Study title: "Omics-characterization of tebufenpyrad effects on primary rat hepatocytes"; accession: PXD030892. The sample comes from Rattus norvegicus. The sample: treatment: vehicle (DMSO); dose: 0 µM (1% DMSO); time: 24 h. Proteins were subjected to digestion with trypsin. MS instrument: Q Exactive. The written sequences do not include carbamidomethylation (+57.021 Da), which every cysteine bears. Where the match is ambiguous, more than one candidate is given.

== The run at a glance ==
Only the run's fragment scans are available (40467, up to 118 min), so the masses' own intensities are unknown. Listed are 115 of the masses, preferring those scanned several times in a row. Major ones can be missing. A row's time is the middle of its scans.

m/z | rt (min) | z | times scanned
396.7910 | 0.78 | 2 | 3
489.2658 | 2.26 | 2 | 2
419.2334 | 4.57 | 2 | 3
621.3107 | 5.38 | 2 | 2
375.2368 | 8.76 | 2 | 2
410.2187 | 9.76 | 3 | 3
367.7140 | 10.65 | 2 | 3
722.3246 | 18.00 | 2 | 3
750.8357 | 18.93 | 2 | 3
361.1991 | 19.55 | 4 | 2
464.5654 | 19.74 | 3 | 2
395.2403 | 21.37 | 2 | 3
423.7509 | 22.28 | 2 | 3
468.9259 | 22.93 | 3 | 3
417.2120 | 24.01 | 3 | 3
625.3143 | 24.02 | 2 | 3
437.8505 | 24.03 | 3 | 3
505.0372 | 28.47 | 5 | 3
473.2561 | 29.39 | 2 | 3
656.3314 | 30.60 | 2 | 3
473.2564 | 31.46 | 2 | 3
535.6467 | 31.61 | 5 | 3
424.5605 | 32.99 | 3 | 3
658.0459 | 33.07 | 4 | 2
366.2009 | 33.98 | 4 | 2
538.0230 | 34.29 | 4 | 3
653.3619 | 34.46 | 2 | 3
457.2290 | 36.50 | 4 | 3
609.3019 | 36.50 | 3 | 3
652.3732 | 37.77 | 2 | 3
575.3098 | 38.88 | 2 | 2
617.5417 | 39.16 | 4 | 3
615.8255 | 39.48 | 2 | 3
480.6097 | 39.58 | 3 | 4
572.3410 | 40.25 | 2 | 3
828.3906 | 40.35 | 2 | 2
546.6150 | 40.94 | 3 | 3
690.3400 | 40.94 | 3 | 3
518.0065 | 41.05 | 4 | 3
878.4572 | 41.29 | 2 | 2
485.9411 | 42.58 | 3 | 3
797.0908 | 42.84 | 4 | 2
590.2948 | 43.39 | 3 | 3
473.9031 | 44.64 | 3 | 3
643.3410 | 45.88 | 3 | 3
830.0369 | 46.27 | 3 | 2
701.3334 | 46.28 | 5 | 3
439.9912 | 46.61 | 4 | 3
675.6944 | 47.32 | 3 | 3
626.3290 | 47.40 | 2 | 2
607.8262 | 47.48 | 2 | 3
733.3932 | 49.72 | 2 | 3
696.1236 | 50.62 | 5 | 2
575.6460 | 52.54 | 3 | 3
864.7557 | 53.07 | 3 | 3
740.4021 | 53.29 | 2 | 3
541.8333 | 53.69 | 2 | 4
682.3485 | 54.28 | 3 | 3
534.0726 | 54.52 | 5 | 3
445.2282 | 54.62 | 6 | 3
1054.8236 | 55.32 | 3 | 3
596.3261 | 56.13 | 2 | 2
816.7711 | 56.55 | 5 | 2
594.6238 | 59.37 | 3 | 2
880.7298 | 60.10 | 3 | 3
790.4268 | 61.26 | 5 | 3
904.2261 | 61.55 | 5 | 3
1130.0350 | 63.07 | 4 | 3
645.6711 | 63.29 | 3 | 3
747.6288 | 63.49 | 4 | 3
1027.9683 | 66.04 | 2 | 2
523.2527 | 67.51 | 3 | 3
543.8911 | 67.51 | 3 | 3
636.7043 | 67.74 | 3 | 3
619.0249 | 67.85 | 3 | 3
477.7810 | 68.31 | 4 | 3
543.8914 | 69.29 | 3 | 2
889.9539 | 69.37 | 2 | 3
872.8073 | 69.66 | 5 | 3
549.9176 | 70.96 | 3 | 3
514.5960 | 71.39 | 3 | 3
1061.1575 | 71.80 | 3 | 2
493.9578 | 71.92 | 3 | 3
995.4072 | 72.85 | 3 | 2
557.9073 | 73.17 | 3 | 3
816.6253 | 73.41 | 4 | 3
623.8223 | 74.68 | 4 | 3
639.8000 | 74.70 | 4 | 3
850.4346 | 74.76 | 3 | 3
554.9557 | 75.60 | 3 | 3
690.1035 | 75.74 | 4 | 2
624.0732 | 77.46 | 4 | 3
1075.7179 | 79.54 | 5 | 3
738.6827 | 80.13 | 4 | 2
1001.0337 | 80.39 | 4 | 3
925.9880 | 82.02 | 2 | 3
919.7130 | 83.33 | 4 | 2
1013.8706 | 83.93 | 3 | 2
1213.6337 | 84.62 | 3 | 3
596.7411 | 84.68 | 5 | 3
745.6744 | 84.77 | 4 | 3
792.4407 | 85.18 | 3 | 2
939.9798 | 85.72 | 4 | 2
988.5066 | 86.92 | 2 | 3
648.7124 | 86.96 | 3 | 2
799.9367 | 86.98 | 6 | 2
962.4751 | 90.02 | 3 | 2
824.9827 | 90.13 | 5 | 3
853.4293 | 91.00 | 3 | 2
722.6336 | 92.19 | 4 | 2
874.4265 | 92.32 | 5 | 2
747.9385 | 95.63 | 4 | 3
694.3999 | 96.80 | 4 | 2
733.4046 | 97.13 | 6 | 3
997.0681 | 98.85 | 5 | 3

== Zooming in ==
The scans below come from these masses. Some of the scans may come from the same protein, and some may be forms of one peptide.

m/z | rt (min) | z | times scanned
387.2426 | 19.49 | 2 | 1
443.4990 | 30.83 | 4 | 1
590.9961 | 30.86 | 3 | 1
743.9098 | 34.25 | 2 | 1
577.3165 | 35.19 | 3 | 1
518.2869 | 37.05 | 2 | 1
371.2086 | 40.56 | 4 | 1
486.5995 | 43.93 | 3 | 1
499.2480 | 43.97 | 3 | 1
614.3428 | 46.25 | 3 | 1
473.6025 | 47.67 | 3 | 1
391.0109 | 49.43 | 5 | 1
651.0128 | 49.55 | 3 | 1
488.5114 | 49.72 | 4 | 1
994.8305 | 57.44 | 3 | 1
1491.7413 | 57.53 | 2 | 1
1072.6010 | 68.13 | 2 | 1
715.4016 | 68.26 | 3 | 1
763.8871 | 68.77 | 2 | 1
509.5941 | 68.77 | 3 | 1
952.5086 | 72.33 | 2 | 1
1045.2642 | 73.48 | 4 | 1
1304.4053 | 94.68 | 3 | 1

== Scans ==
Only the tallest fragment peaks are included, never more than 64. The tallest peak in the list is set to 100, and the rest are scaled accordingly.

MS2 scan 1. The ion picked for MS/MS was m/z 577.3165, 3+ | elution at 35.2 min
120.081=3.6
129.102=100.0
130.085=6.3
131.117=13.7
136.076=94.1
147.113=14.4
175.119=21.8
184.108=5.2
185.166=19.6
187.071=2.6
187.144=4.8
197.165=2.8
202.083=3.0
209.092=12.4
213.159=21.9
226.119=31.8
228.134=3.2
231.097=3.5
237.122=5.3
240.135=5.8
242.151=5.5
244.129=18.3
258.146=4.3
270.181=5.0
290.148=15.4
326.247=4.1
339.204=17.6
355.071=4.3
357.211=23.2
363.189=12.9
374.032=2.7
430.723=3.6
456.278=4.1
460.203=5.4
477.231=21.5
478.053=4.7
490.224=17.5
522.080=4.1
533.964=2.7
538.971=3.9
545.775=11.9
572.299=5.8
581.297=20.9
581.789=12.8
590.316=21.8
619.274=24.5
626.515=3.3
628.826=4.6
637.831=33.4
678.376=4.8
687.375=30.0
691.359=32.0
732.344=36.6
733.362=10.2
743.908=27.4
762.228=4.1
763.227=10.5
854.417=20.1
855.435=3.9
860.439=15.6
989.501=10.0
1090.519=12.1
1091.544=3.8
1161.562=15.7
Best hit: DKLVLATEKLEAEDR 99%
From: Angiotensinogen (Agt, P01015)
Identified fragments: 175.119 y1; 290.148 y2; 490.224 y4; 619.274 y5; 732.344 y6; 860.439 y7; 430.723 y7^2; 989.501 y8; 1090.519 y9; 545.775 y9^2; 1161.562 y10; 581.297 y10^2; 637.831 y11^2; 687.375 y12^2; 743.908 y13^2; 538.971 y14^3; 244.129 b2; 357.211 b3; 456.278 b4; 628.826 y11-H2O^2; 226.119 b2-H2O; 339.204 b3-H2O; 185.166 LV-CO internal; 213.159 LV internal; 231.097 TE internal; 240.135 EK-H2O internal; 258.146 EK internal

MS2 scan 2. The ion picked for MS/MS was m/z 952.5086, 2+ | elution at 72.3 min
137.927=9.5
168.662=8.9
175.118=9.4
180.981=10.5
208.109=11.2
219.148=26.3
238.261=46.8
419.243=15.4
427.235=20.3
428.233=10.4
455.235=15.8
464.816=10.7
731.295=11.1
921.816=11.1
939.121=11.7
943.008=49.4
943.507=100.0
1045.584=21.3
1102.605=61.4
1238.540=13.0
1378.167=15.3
Best hit: QPFVESLGPFTPAIFPR via the M+1 peak 90%
From: Angiotensinogen (Agt, P01015)
Identified fragments: 175.118 y1; 419.243 y3; 1045.584 y9; 1102.605 y10; 208.109 b2-H2O; 455.235 b4-NH3; 943.008 precursor-H2O^2; 943.507 precursor-NH3^2

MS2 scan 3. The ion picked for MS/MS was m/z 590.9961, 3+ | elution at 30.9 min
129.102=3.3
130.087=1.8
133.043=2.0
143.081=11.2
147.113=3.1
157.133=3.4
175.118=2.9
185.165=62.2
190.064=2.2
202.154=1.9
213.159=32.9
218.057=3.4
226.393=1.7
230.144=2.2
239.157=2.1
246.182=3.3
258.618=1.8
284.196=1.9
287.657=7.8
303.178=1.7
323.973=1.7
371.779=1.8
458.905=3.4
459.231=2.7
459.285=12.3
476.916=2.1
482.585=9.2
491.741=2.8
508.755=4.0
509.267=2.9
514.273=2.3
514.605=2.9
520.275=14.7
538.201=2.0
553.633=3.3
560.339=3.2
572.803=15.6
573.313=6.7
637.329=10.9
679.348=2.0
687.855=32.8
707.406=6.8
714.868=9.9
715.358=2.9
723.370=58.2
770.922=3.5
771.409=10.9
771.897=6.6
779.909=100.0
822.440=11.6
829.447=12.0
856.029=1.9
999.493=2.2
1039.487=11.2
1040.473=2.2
Best hit: LVLATEKLEAEDRQR 99%
From: Angiotensinogen (Agt, P01015)
Identified fragments: 175.118 y1; 303.178 y2; 459.285 y3; 230.144 y3^2; 287.657 y4^2; 508.755 y8^2; 572.803 y9^2; 637.329 y10^2; 687.855 y11^2; 723.370 y12^2; 482.585 y12^3; 779.909 y13^2; 520.275 y13^3; 829.447 y14^2; 213.159 b2; 999.493 y8-NH3; 679.348 y11-NH3^2; 714.868 y12-NH3^2; 770.922 y13-H2O^2; 771.409 y13-NH3^2; 185.165 a2; 284.196 VLA internal
Probably mixed in: AAGCDFTNVVK (2+), giving 143.081 b2; 147.113 y1; 246.182 y2; 560.339 y5; 707.406 y6; 822.440 y7; 1039.487 y9

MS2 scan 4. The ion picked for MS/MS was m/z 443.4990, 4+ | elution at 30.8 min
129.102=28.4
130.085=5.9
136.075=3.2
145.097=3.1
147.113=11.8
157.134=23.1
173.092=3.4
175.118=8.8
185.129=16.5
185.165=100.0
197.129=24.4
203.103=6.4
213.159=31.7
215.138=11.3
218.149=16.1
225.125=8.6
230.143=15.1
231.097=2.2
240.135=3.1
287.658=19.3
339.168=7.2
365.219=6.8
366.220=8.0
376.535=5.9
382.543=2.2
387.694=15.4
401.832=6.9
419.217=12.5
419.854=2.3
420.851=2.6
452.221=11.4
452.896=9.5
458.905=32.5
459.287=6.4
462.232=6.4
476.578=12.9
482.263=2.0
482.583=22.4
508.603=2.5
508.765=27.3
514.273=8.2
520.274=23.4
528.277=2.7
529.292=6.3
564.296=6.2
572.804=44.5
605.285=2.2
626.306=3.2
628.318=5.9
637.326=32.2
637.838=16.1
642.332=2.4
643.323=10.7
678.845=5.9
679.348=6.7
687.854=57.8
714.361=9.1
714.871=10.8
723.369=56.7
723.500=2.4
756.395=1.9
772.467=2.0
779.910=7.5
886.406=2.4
Same neutral mass as scan 3, in a different charge state and at about the same time. Recurring here: scan 3's y8^2, y9^2, y10^2, y11^2, y12^2, y12^3, y13^2 and y13^3.
Best hit: LVLATEKLEAEDRQR 99%
From: Angiotensinogen (Agt, P01015)
Identified fragments: 175.118 y1; 459.287 y3; 230.143 y3^2; 287.658 y4^2; 387.694 y6^2; 452.221 y7^2; 508.765 y8^2; 572.804 y9^2; 637.326 y10^2; 687.854 y11^2; 458.905 y11^3; 723.369 y12^2; 482.583 y12^3; 779.910 y13^2; 520.274 y13^3; 213.159 b2; 886.406 y7-NH3; 564.296 y9-NH3^2; 628.318 y10-H2O^2; 678.845 y11-H2O^2; 679.348 y11-NH3^2; 714.361 y12-H2O^2; 714.871 y12-NH3^2; 185.165 a2; 145.097 AT-CO internal; 157.134 LA-CO internal; 173.092 AT internal; 185.129 LA internal; 203.103 TE-CO internal; 231.097 TE internal

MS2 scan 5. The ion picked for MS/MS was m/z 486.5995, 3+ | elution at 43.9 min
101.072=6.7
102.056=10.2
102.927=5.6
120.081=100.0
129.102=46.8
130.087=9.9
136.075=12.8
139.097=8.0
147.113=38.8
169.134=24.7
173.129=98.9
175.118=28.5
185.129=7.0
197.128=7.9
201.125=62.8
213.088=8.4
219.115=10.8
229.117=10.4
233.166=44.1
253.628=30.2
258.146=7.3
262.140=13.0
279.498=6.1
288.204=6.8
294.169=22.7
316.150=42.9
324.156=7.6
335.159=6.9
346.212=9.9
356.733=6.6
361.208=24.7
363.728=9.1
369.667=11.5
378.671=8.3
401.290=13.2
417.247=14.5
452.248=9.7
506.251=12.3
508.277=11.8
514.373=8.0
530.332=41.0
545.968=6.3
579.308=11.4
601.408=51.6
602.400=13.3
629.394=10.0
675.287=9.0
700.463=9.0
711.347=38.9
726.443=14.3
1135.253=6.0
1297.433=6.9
Best hit: SLDLSTDPVLAAQK 99%
From: Angiotensinogen (Agt, P01015)
Identified fragments: 147.113 y1; 346.212 y3; 417.247 y4; 530.332 y5; 629.394 y6; 726.443 y7; 363.728 y7^2; 201.125 b2; 316.150 b3; 129.102 y1-H2O; 130.087 y1-NH3; 258.146 y2-NH3; 173.129 a2; 101.072 immonium Q

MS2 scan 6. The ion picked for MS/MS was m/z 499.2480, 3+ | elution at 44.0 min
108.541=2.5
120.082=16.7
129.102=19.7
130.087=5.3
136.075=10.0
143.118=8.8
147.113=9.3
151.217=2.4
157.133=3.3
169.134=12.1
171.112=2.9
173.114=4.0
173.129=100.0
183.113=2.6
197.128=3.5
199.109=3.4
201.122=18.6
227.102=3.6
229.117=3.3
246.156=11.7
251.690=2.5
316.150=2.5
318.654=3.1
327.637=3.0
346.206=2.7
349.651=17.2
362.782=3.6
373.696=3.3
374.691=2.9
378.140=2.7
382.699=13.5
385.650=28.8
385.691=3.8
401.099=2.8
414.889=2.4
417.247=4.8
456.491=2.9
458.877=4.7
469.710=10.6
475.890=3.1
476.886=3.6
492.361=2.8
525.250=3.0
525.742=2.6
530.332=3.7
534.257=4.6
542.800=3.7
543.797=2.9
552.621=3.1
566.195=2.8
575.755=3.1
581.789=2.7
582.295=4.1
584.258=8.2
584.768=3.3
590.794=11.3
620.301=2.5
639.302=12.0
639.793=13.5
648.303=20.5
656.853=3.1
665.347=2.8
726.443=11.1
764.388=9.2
Against scan 5, this peptide measures about 37.95 Da heavier. Shared peaks include that scan's b2, b3, y1, y3, y4, y5 and y7.
Best hit: SLDLSTDPVLAAQK and a calcium ion in place of two protons (+37.947 Da), position not fixed by the fragments 90%
From: Angiotensinogen (Agt, P01015)
Identified fragments: 147.113 y1; 346.206 y3; 417.247 y4; 530.332 y5; 726.443 y7; 534.257 y10^2; 590.794 y11^2; 648.303 y12^2; 201.122 b2; 316.150 b3; 129.102 y1-H2O; 130.087 y1-NH3; 525.250 y10-H2O^2; 525.742 y10-NH3^2; 581.789 y11-H2O^2; 582.295 y11-NH3^2; 639.302 y12-H2O^2; 639.793 y12-NH3^2; 183.113 b2-H2O; 173.129 a2; 169.134 PV-CO internal; 197.128 PV internal; 229.117 LD internal

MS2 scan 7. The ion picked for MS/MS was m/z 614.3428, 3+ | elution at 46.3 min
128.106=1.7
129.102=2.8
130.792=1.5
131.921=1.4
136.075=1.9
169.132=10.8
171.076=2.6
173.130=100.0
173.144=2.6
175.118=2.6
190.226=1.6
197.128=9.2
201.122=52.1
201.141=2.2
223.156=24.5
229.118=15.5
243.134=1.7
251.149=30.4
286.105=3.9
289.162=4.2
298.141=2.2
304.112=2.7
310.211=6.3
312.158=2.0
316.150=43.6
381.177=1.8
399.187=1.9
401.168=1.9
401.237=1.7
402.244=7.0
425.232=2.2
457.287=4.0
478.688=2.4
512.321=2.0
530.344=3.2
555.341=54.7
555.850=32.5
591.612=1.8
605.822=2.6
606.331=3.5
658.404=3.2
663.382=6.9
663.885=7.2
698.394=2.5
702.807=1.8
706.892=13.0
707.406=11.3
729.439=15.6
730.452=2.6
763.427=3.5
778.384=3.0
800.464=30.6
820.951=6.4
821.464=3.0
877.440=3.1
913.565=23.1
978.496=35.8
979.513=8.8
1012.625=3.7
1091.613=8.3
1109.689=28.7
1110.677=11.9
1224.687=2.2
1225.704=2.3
Relative to scan 5, this peptide measures about 383.23 Da heavier. Recurring here: scan 5's b2 and b3. Shifted by that mass: that scan's y1 to 530.344 (y4 here), y3 to 729.439 (y6 here), y4 to 800.464 (y7 here), y5 to 913.565 (y8 here), y6 to 1012.625 (y9 here).
Best hit: SLDLSTDPVLAAQKINR 99%
From: Angiotensinogen (Agt, P01015)
Identified fragments: 175.118 y1; 289.162 y2; 402.244 y3; 530.344 y4; 658.404 y5; 729.439 y6; 800.464 y7; 913.565 y8; 457.287 y8^2; 1012.625 y9; 1109.689 y10; 555.341 y10^2; 1224.687 y11; 663.382 y12^2; 706.892 y13^2; 763.427 y14^2; 820.951 y15^2; 201.122 b2; 316.150 b3; 698.394 y13-NH3^2; 298.141 b3-H2O; 173.130 a2; 169.132 PV-CO internal; 197.128 PV internal; 229.118 LD internal; 286.105 STD-H2O internal; 304.112 STD internal; 310.211 PVL internal; 401.168 STDP internal; 663.885 y12^2 iso1

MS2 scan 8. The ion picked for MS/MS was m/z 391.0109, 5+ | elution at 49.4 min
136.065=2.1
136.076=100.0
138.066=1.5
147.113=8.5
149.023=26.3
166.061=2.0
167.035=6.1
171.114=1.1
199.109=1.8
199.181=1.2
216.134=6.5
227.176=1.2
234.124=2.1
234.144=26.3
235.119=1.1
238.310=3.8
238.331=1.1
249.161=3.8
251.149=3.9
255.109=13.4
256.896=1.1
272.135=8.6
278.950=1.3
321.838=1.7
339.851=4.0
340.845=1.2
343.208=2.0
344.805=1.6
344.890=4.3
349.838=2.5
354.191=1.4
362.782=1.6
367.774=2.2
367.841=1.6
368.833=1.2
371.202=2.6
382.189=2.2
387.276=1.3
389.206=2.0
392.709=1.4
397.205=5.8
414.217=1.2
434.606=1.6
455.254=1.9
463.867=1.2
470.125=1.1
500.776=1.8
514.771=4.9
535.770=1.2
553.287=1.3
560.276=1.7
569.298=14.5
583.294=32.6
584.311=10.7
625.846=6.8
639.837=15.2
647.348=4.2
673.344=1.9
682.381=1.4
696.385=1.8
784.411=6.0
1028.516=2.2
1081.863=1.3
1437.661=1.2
Best hit: DRVYIHPFHLLYYSK 99%
From: Angiotensinogen (Agt, P01015)
Identified fragments: 147.113 y1; 234.144 y2; 397.205 y3; 199.109 y3^2; 560.276 y4; 673.344 y5; 584.311 y9^2; 272.135 b2; 371.202 b3; 647.348 b5; 784.411 b6; 392.709 b6^2; 1028.516 b8; 514.771 b8^2; 583.294 b9^2; 389.206 b9^3; 639.837 b10^2; 696.385 b11^2; 216.134 y2-H2O; 255.109 b2-NH3; 343.208 a3; 199.181 LL-CO internal; 227.176 LL internal; 235.119 HP internal; 251.149 IH internal; 382.189 HPF internal; 136.076 immonium Y

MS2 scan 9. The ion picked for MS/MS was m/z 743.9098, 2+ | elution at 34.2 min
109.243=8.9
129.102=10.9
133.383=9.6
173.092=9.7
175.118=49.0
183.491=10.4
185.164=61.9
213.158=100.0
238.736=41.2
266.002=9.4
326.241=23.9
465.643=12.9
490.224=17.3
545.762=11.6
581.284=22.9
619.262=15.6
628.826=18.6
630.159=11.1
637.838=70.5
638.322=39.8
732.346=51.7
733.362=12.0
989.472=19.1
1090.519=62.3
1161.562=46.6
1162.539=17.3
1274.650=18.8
Relative to scan 1, this peptide measures about 243.12 Da lighter. Shared peaks include scan 1's y4, y5, y6, y9, y9^2, y10, y10^2 and y11^2. Moved by the same mass: scan 1's b4 to 213.158 (b2 here).
Best hit: LVLATEKLEAEDR 99%
From: Angiotensinogen (Agt, P01015)
Identified fragments: 175.118 y1; 490.224 y4; 619.262 y5; 732.346 y6; 989.472 y8; 1090.519 y9; 545.762 y9^2; 1161.562 y10; 581.284 y10^2; 1274.650 y11; 637.838 y11^2; 213.158 b2; 326.241 b3; 628.826 y11-H2O^2; 185.164 a2; 173.092 AT internal

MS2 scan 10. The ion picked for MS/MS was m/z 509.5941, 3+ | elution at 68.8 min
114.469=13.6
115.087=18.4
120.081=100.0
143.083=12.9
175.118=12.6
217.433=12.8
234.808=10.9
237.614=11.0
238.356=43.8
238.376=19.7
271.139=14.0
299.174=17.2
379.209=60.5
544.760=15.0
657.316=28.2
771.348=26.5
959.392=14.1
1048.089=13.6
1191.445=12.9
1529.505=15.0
Best hit: AAQVAMIANFMGFR 90%
From: Angiotensinogen (Agt, P01015)
Identified fragments: 175.118 y1; 379.209 y3; 657.316 y5; 771.348 y6; 143.083 b2; 271.139 b3; 115.087 a2; 120.081 immonium F

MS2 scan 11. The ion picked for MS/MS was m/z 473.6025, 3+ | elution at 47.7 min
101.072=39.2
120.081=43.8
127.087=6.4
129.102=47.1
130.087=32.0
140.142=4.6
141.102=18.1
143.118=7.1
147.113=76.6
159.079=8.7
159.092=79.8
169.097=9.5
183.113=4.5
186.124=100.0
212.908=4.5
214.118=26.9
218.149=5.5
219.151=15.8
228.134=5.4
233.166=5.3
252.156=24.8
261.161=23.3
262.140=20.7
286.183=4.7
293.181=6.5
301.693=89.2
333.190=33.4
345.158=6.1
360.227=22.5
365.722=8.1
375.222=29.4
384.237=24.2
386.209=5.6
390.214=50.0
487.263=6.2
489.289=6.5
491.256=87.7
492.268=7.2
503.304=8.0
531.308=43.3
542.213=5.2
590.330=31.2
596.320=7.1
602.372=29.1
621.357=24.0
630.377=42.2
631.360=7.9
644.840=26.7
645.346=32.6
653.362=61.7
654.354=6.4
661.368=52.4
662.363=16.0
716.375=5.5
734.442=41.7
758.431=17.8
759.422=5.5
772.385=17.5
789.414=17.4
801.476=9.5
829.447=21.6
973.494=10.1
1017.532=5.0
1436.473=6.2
Best hit: INRFVQAVTGWK 99%
From: Angiotensinogen (Agt, P01015)
Identified fragments: 147.113 y1; 333.190 y2; 390.214 y3; 491.256 y4; 590.330 y5; 661.368 y6; 789.414 y7; 653.362 y11^2; 228.134 b2; 384.237 b3; 531.308 b4; 630.377 b5; 758.431 b6; 129.102 y1-H2O; 130.087 y1-NH3; 772.385 y7-NH3; 386.209 y7-H2O^2; 1017.532 y9-H2O; 644.840 y11-NH3^2; 345.158 TGW internal; 101.072 immonium Q; 120.081 immonium F; 159.092 immonium W; 645.346 y11-NH3^2 iso1

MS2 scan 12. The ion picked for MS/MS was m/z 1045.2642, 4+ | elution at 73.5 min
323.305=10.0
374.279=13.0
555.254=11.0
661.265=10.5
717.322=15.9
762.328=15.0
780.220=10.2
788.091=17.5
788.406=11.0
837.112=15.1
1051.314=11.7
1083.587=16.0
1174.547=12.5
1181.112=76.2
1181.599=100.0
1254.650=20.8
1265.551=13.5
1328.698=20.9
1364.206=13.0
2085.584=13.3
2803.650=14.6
Best hit: ATIANMCPEYGATAAFFPVDDVSIAYLVQTGREEDKVK via the M+1 peak 60%
From: Cytoplasmic aconitate hydratase (Aco1, Q63270), if the peptide is right
Identified fragments: 374.279 y3; 1181.112 y21^2; 1254.650 y22^2; 762.328 b7

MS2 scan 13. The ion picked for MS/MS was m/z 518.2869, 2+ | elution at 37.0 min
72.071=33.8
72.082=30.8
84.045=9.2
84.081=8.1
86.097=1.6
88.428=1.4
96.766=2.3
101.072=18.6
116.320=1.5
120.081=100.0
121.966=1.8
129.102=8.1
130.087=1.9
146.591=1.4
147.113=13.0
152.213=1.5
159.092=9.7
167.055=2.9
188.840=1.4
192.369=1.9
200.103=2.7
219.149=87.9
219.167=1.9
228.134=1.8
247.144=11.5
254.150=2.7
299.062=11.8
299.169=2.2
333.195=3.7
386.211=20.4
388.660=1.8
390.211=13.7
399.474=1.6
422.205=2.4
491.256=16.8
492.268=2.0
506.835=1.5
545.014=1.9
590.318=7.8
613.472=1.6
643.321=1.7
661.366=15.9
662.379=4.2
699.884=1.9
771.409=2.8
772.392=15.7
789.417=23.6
Compared with scan 11, the neutral mass is about 383.23 Da lighter. Shared peaks include that scan's y1, y2, y3, y4, y6 and y7. Moved by the same mass: scan 11's b5 to 247.144 (b2 here).
Best hit: FVQAVTGWK 99%
From: Angiotensinogen (Agt, P01015)
Identified fragments: 147.113 y1; 333.195 y2; 390.211 y3; 491.256 y4; 661.366 y6; 789.417 y7; 247.144 b2; 129.102 y1-H2O; 130.087 y1-NH3; 771.409 y7-H2O; 772.392 y7-NH3; 386.211 y7-H2O^2; 219.149 a2; 200.103 QA internal; 228.134 VQ internal; 299.169 VQA internal; 72.082 immonium V; 84.045 immonium Q-NH3; 84.081 immonium K-NH3; 101.072 immonium Q; 120.081 immonium F; 159.092 immonium W

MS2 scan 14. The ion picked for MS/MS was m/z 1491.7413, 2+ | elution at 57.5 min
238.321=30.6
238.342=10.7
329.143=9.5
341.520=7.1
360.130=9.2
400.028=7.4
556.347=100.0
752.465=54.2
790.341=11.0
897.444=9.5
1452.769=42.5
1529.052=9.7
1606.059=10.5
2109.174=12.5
Best hit: STCAQLENPSVETLPEPTFEPVPIQAK 60%
From: Angiotensinogen (Agt, P01015), if the peptide is right
Identified fragments: 556.347 y5; 752.465 y7; 1452.769 y13; 790.341 b7

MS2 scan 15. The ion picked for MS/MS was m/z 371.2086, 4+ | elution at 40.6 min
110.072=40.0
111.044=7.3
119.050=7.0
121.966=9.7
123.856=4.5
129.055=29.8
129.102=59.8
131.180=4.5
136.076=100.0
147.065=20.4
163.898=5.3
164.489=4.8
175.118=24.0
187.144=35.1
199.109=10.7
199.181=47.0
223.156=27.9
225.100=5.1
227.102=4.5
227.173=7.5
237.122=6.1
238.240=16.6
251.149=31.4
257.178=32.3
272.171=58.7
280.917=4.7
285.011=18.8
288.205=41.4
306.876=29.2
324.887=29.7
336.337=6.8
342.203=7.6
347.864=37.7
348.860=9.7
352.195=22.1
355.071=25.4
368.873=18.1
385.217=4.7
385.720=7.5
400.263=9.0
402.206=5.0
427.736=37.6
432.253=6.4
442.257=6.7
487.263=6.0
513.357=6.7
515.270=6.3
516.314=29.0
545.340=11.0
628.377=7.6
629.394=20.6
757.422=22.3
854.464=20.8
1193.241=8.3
Best hit: YTIHIPEDLKPR 99%
From: a variant or close relative of Cytoplasmic aconitate hydratase (Aco1, Q63270)
Identified fragments: 175.118 y1; 272.171 y2; 400.263 y3; 513.357 y4; 257.178 y4^2; 628.377 y5; 757.422 y6; 854.464 y7; 427.736 y7^2; 368.873 y9^3; 515.270 b4; 237.122 a2; 487.263 a4; 352.195 TIH internal; 110.072 immonium H; 136.076 immonium Y

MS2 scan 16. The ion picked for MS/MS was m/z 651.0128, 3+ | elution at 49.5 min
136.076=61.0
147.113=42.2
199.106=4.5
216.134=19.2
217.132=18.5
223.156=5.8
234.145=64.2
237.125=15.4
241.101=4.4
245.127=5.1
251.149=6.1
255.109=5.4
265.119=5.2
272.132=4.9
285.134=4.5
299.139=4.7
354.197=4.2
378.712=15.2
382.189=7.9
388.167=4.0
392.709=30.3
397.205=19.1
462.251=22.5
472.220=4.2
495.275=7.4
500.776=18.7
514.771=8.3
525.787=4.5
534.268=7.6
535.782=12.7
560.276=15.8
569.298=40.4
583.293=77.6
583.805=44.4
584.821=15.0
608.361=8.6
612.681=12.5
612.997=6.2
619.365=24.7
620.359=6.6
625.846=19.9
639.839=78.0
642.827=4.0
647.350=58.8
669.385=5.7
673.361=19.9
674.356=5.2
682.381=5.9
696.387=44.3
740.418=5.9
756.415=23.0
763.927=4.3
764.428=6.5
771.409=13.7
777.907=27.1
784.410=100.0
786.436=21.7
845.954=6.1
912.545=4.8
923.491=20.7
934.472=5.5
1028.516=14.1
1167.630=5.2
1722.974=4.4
Same neutral mass as scan 8, at another charge and at about the same time. Shared peaks include that scan's b9^2, b10^2, b11^2, y1, y2, y3, y3^2 and y4.
Best hit: DRVYIHPFHLLYYSK 99%
From: Angiotensinogen (Agt, P01015)
Identified fragments: 147.113 y1; 234.145 y2; 397.205 y3; 199.106 y3^2; 560.276 y4; 673.361 y5; 786.436 y6; 923.491 y7; 462.251 y7^2; 535.782 y8^2; 1167.630 y9; 272.132 b2; 534.268 b4; 647.350 b5; 784.410 b6; 392.709 b6^2; 1028.516 b8; 514.771 b8^2; 583.293 b9^2; 639.839 b10^2; 696.387 b11^2; 777.907 b12^2; 216.134 y2-H2O; 255.109 b2-NH3; 756.415 a6; 217.132 PF-CO internal; 223.156 IH-CO internal; 245.127 PF internal; 251.149 IH internal; 285.134 FH internal; 382.189 HPF internal; 136.076 immonium Y

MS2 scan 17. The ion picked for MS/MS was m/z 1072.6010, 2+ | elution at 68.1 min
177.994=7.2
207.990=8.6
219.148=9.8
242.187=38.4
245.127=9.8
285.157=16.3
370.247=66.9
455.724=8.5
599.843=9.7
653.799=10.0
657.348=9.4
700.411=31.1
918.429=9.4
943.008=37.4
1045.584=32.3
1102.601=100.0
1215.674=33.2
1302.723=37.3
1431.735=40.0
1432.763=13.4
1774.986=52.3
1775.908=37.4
Best hit: LKQPFVESLGPFTPAIFPR 90%
From: Angiotensinogen (Agt, P01015)
Identified fragments: 700.411 y6; 1045.584 y9; 1102.601 y10; 1215.674 y11; 1302.723 y12; 1431.735 y13; 1774.986 y16; 242.187 b2; 370.247 b3; 599.843 y11-NH3^2; 943.008 y17-H2O^2; 245.127 PF internal

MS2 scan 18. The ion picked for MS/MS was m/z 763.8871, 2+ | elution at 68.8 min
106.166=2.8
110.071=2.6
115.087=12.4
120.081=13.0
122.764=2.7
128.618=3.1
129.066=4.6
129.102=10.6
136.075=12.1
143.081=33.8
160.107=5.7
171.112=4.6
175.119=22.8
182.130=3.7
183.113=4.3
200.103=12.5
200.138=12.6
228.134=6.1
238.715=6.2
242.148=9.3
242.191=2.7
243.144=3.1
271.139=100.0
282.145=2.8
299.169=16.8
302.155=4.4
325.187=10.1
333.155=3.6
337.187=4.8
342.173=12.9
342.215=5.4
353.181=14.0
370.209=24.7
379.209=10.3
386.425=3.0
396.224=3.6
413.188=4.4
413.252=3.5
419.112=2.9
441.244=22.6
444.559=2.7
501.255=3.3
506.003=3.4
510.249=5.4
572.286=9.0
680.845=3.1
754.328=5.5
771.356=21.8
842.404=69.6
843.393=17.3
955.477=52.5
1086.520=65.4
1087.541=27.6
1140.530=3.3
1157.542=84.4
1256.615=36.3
Same neutral mass as scan 10, at another charge and at about the same time. The peaks in common include that scan's b2, b3, y1, y3 and y6.
Best hit: AAQVAMIANFMGFR 99%
From: Angiotensinogen (Agt, P01015)
Identified fragments: 175.119 y1; 379.209 y3; 510.249 y4; 771.356 y6; 842.404 y7; 955.477 y8; 1086.520 y9; 1157.542 y10; 1256.615 y11; 143.081 b2; 271.139 b3; 370.209 b4; 441.244 b5; 572.286 b6; 754.328 y6-NH3; 413.188 y7-NH3^2; 1140.530 y10-NH3; 353.181 b4-NH3; 115.087 a2; 243.144 a3; 342.215 a4; 413.252 a5; 171.112 VA internal; 200.103 AQ internal; 200.138 QV-CO internal; 228.134 QV internal; 299.169 AQV internal; 302.155 VAM internal; 333.155 ANF internal; 120.081 immonium F

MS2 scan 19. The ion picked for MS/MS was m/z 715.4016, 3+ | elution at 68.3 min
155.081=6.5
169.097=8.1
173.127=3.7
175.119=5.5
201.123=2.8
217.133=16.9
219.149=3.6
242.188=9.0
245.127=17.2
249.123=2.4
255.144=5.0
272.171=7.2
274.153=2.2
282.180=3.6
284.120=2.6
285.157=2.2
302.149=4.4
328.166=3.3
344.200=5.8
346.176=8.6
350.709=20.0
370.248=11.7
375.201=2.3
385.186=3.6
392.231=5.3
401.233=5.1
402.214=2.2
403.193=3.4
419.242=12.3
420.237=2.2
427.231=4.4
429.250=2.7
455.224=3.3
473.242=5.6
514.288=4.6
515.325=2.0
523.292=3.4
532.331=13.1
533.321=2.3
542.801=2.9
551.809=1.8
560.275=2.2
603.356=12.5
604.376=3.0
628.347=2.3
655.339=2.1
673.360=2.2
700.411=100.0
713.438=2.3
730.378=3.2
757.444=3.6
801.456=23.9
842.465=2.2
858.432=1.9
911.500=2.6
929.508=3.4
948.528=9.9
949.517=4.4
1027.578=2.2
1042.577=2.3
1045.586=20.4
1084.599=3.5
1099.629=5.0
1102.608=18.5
The same neutral mass as scan 17, at another charge and at about the same time. Recurring here: that scan's b2, b3, y6, y9 and y10.
Best hit: LKQPFVESLGPFTPAIFPR 99%
From: Angiotensinogen (Agt, P01015)
Identified fragments: 175.119 y1; 272.171 y2; 419.242 y3; 532.331 y4; 603.356 y5; 700.411 y6; 350.709 y6^2; 801.456 y7; 401.233 y7^2; 948.528 y8; 1045.586 y9; 523.292 y9^2; 1102.608 y10; 551.809 y10^2; 242.188 b2; 370.248 b3; 713.438 b6; 842.465 b7; 929.508 b8; 1042.577 b9; 1099.629 b10; 255.144 y2-NH3; 402.214 y3-NH3; 392.231 y7-H2O^2; 1027.578 y9-H2O; 514.288 y9-H2O^2; 1084.599 y10-H2O; 542.801 y10-H2O^2; 911.500 b8-H2O; 155.081 GP internal; 169.097 PA internal; 173.127 SL-CO internal; 201.123 SL internal; 217.133 PF-CO internal; 245.127 PF internal; 249.123 FT internal; 282.180 PAI internal; 302.149 GPF internal; 328.166 PFT-H2O internal; 346.176 PFT internal; 429.250 PAIF internal; 473.242 PFVE internal

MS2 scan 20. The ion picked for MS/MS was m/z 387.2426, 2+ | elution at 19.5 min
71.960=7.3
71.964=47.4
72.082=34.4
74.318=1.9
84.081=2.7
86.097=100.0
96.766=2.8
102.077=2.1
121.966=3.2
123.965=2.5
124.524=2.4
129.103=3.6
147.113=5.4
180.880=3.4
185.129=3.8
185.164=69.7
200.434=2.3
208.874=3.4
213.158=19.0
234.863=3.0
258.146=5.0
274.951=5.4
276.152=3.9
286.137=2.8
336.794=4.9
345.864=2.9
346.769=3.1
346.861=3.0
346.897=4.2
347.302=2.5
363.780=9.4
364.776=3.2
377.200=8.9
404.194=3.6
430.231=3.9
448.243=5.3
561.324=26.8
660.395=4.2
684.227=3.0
Best hit: LVLATEK 99%
From: Angiotensinogen (Agt, P01015)
Identified fragments: 147.113 y1; 276.152 y2; 377.200 y3; 448.243 y4; 561.324 y5; 660.395 y6; 213.158 b2; 129.103 y1-H2O; 258.146 y2-H2O; 430.231 y4-H2O; 185.164 a2; 185.129 LA internal; 72.082 immonium V; 84.081 immonium K-NH3; 86.097 immonium L/I

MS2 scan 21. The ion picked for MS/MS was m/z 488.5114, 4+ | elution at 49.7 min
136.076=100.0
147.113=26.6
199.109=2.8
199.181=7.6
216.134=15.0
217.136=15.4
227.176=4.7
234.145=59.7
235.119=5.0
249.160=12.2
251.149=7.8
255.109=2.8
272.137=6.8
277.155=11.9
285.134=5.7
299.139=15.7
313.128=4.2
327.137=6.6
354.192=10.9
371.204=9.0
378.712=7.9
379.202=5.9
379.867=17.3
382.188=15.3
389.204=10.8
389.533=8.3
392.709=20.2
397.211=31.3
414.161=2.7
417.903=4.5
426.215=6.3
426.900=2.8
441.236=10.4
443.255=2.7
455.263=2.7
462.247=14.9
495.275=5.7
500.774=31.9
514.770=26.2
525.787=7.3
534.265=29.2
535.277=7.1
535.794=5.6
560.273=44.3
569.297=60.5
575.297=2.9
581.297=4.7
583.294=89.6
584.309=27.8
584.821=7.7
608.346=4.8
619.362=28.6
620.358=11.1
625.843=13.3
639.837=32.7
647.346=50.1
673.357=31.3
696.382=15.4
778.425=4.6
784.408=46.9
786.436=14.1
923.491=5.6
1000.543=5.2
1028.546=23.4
The same neutral mass as scan 16, at another charge and at about the same time. Shared peaks include scan 16's y3, y3^2, y4, y5, y6, y7, y7^2 and y8^2.
Best hit: DRVYIHPFHLLYYSK 99%
From: Angiotensinogen (Agt, P01015)
Identified fragments: 147.113 y1; 234.145 y2; 397.211 y3; 199.109 y3^2; 560.273 y4; 673.357 y5; 786.436 y6; 923.491 y7; 462.247 y7^2; 535.794 y8^2; 584.309 y9^2; 272.137 b2; 371.204 b3; 534.265 b4; 647.346 b5; 784.408 b6; 392.709 b6^2; 441.236 b7^2; 1028.546 b8; 514.770 b8^2; 583.294 b9^2; 389.204 b9^3; 639.837 b10^2; 426.900 b10^3; 696.382 b11^2; 216.134 y2-H2O; 379.202 y3-H2O; 575.297 y9-H2O^2; 255.109 b2-NH3; 1000.543 a8; 199.181 LL-CO internal; 227.176 LL internal; 235.119 HP internal; 249.160 YI-CO internal; 251.149 IH internal; 277.155 YI internal; 285.134 FH internal; 299.139 YY-CO internal; 327.137 YY internal; 382.188 HPF internal; 495.275 IHPF internal; 136.076 immonium Y

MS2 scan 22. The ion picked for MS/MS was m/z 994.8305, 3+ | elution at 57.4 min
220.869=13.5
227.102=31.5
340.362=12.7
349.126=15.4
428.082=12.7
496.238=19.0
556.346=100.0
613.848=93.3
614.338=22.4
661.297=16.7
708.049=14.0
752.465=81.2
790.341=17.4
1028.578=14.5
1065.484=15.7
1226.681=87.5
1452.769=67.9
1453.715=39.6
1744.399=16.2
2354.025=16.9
Best hit: STCAQLENPSVETLPEPTFEPVPIQAK 90%
From: Angiotensinogen (Agt, P01015)
Identified fragments: 556.346 y5; 752.465 y7; 1028.578 y9; 1226.681 y11; 613.848 y11^2; 1452.769 y13; 661.297 b6; 790.341 b7; 227.102 PE internal

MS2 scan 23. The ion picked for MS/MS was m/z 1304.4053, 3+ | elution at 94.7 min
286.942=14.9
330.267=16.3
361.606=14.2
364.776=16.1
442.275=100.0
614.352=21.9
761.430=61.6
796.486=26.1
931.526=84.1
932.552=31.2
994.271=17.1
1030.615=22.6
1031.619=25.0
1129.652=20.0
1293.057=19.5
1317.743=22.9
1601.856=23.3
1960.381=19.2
Best hit: VLTALQAVQGLLVTQGGSSSQTPLLQSTVVGLFTAPGLR via the M+3 peak 60%
From: Angiotensinogen (Agt, P01015), if the peptide is right
Identified fragments: 442.275 y4; 614.352 y6; 761.430 y7; 931.526 y9; 1030.615 y10; 1129.652 y11; 1317.743 y13; 796.486 b8; 1031.619 y10 iso1

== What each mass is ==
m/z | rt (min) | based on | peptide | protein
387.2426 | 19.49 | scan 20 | LVLATEK | Agt
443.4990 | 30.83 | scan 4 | LVLATEKLEAEDRQR | Agt
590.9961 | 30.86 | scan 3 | LVLATEKLEAEDRQR | Agt
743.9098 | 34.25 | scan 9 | LVLATEKLEAEDR | Agt
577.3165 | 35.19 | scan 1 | DKLVLATEKLEAEDR | Agt
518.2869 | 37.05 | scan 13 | FVQAVTGWK | Agt
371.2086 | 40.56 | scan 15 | YTIHIPEDLKPR | a variant or close relative of Aco1
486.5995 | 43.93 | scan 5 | SLDLSTDPVLAAQK | Agt
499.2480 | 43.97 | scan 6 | SLDLSTDPVLAAQK with a calcium ion in place of two protons (+37.947 Da) (unlocalised) | Agt
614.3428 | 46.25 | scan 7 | SLDLSTDPVLAAQKINR | Agt
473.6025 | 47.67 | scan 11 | INRFVQAVTGWK | Agt
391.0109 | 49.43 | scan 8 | DRVYIHPFHLLYYSK | Agt
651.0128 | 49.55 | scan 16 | DRVYIHPFHLLYYSK | Agt
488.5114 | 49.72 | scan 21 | DRVYIHPFHLLYYSK | Agt
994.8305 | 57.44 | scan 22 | STCAQLENPSVETLPEPTFEPVPIQAK | Agt
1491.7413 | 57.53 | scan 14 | STCAQLENPSVETLPEPTFEPVPIQAK (uncertain) | Agt, if the peptide is right
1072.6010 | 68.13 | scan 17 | LKQPFVESLGPFTPAIFPR | Agt
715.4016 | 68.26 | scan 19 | LKQPFVESLGPFTPAIFPR | Agt
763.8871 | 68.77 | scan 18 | AAQVAMIANFMGFR | Agt
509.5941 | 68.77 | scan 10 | AAQVAMIANFMGFR | Agt
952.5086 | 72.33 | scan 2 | QPFVESLGPFTPAIFPR via the M+1 peak | Agt
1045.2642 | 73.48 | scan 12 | ATIANMCPEYGATAAFFPVDDVSIAYLVQTGREEDKVK via the M+1 peak (uncertain) | Aco1, if the peptide is right
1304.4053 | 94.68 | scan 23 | VLTALQAVQGLLVTQGGSSSQTPLLQSTVVGLFTAPGLR via the M+3 peak (uncertain) | Agt, if the peptide is right

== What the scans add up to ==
- Scans 1, 2, 3, 4, 5, 6, 7, 8, 9, 10, 11, 13, 16, 17, 18, 19, 20, 21 and 22: 13 peptides of Angiotensinogen (Agt, P01015). These scans cover residues 25-66, 77-107 and 209-253 of its 477 residues. Scans 14 and 23 may belong here too.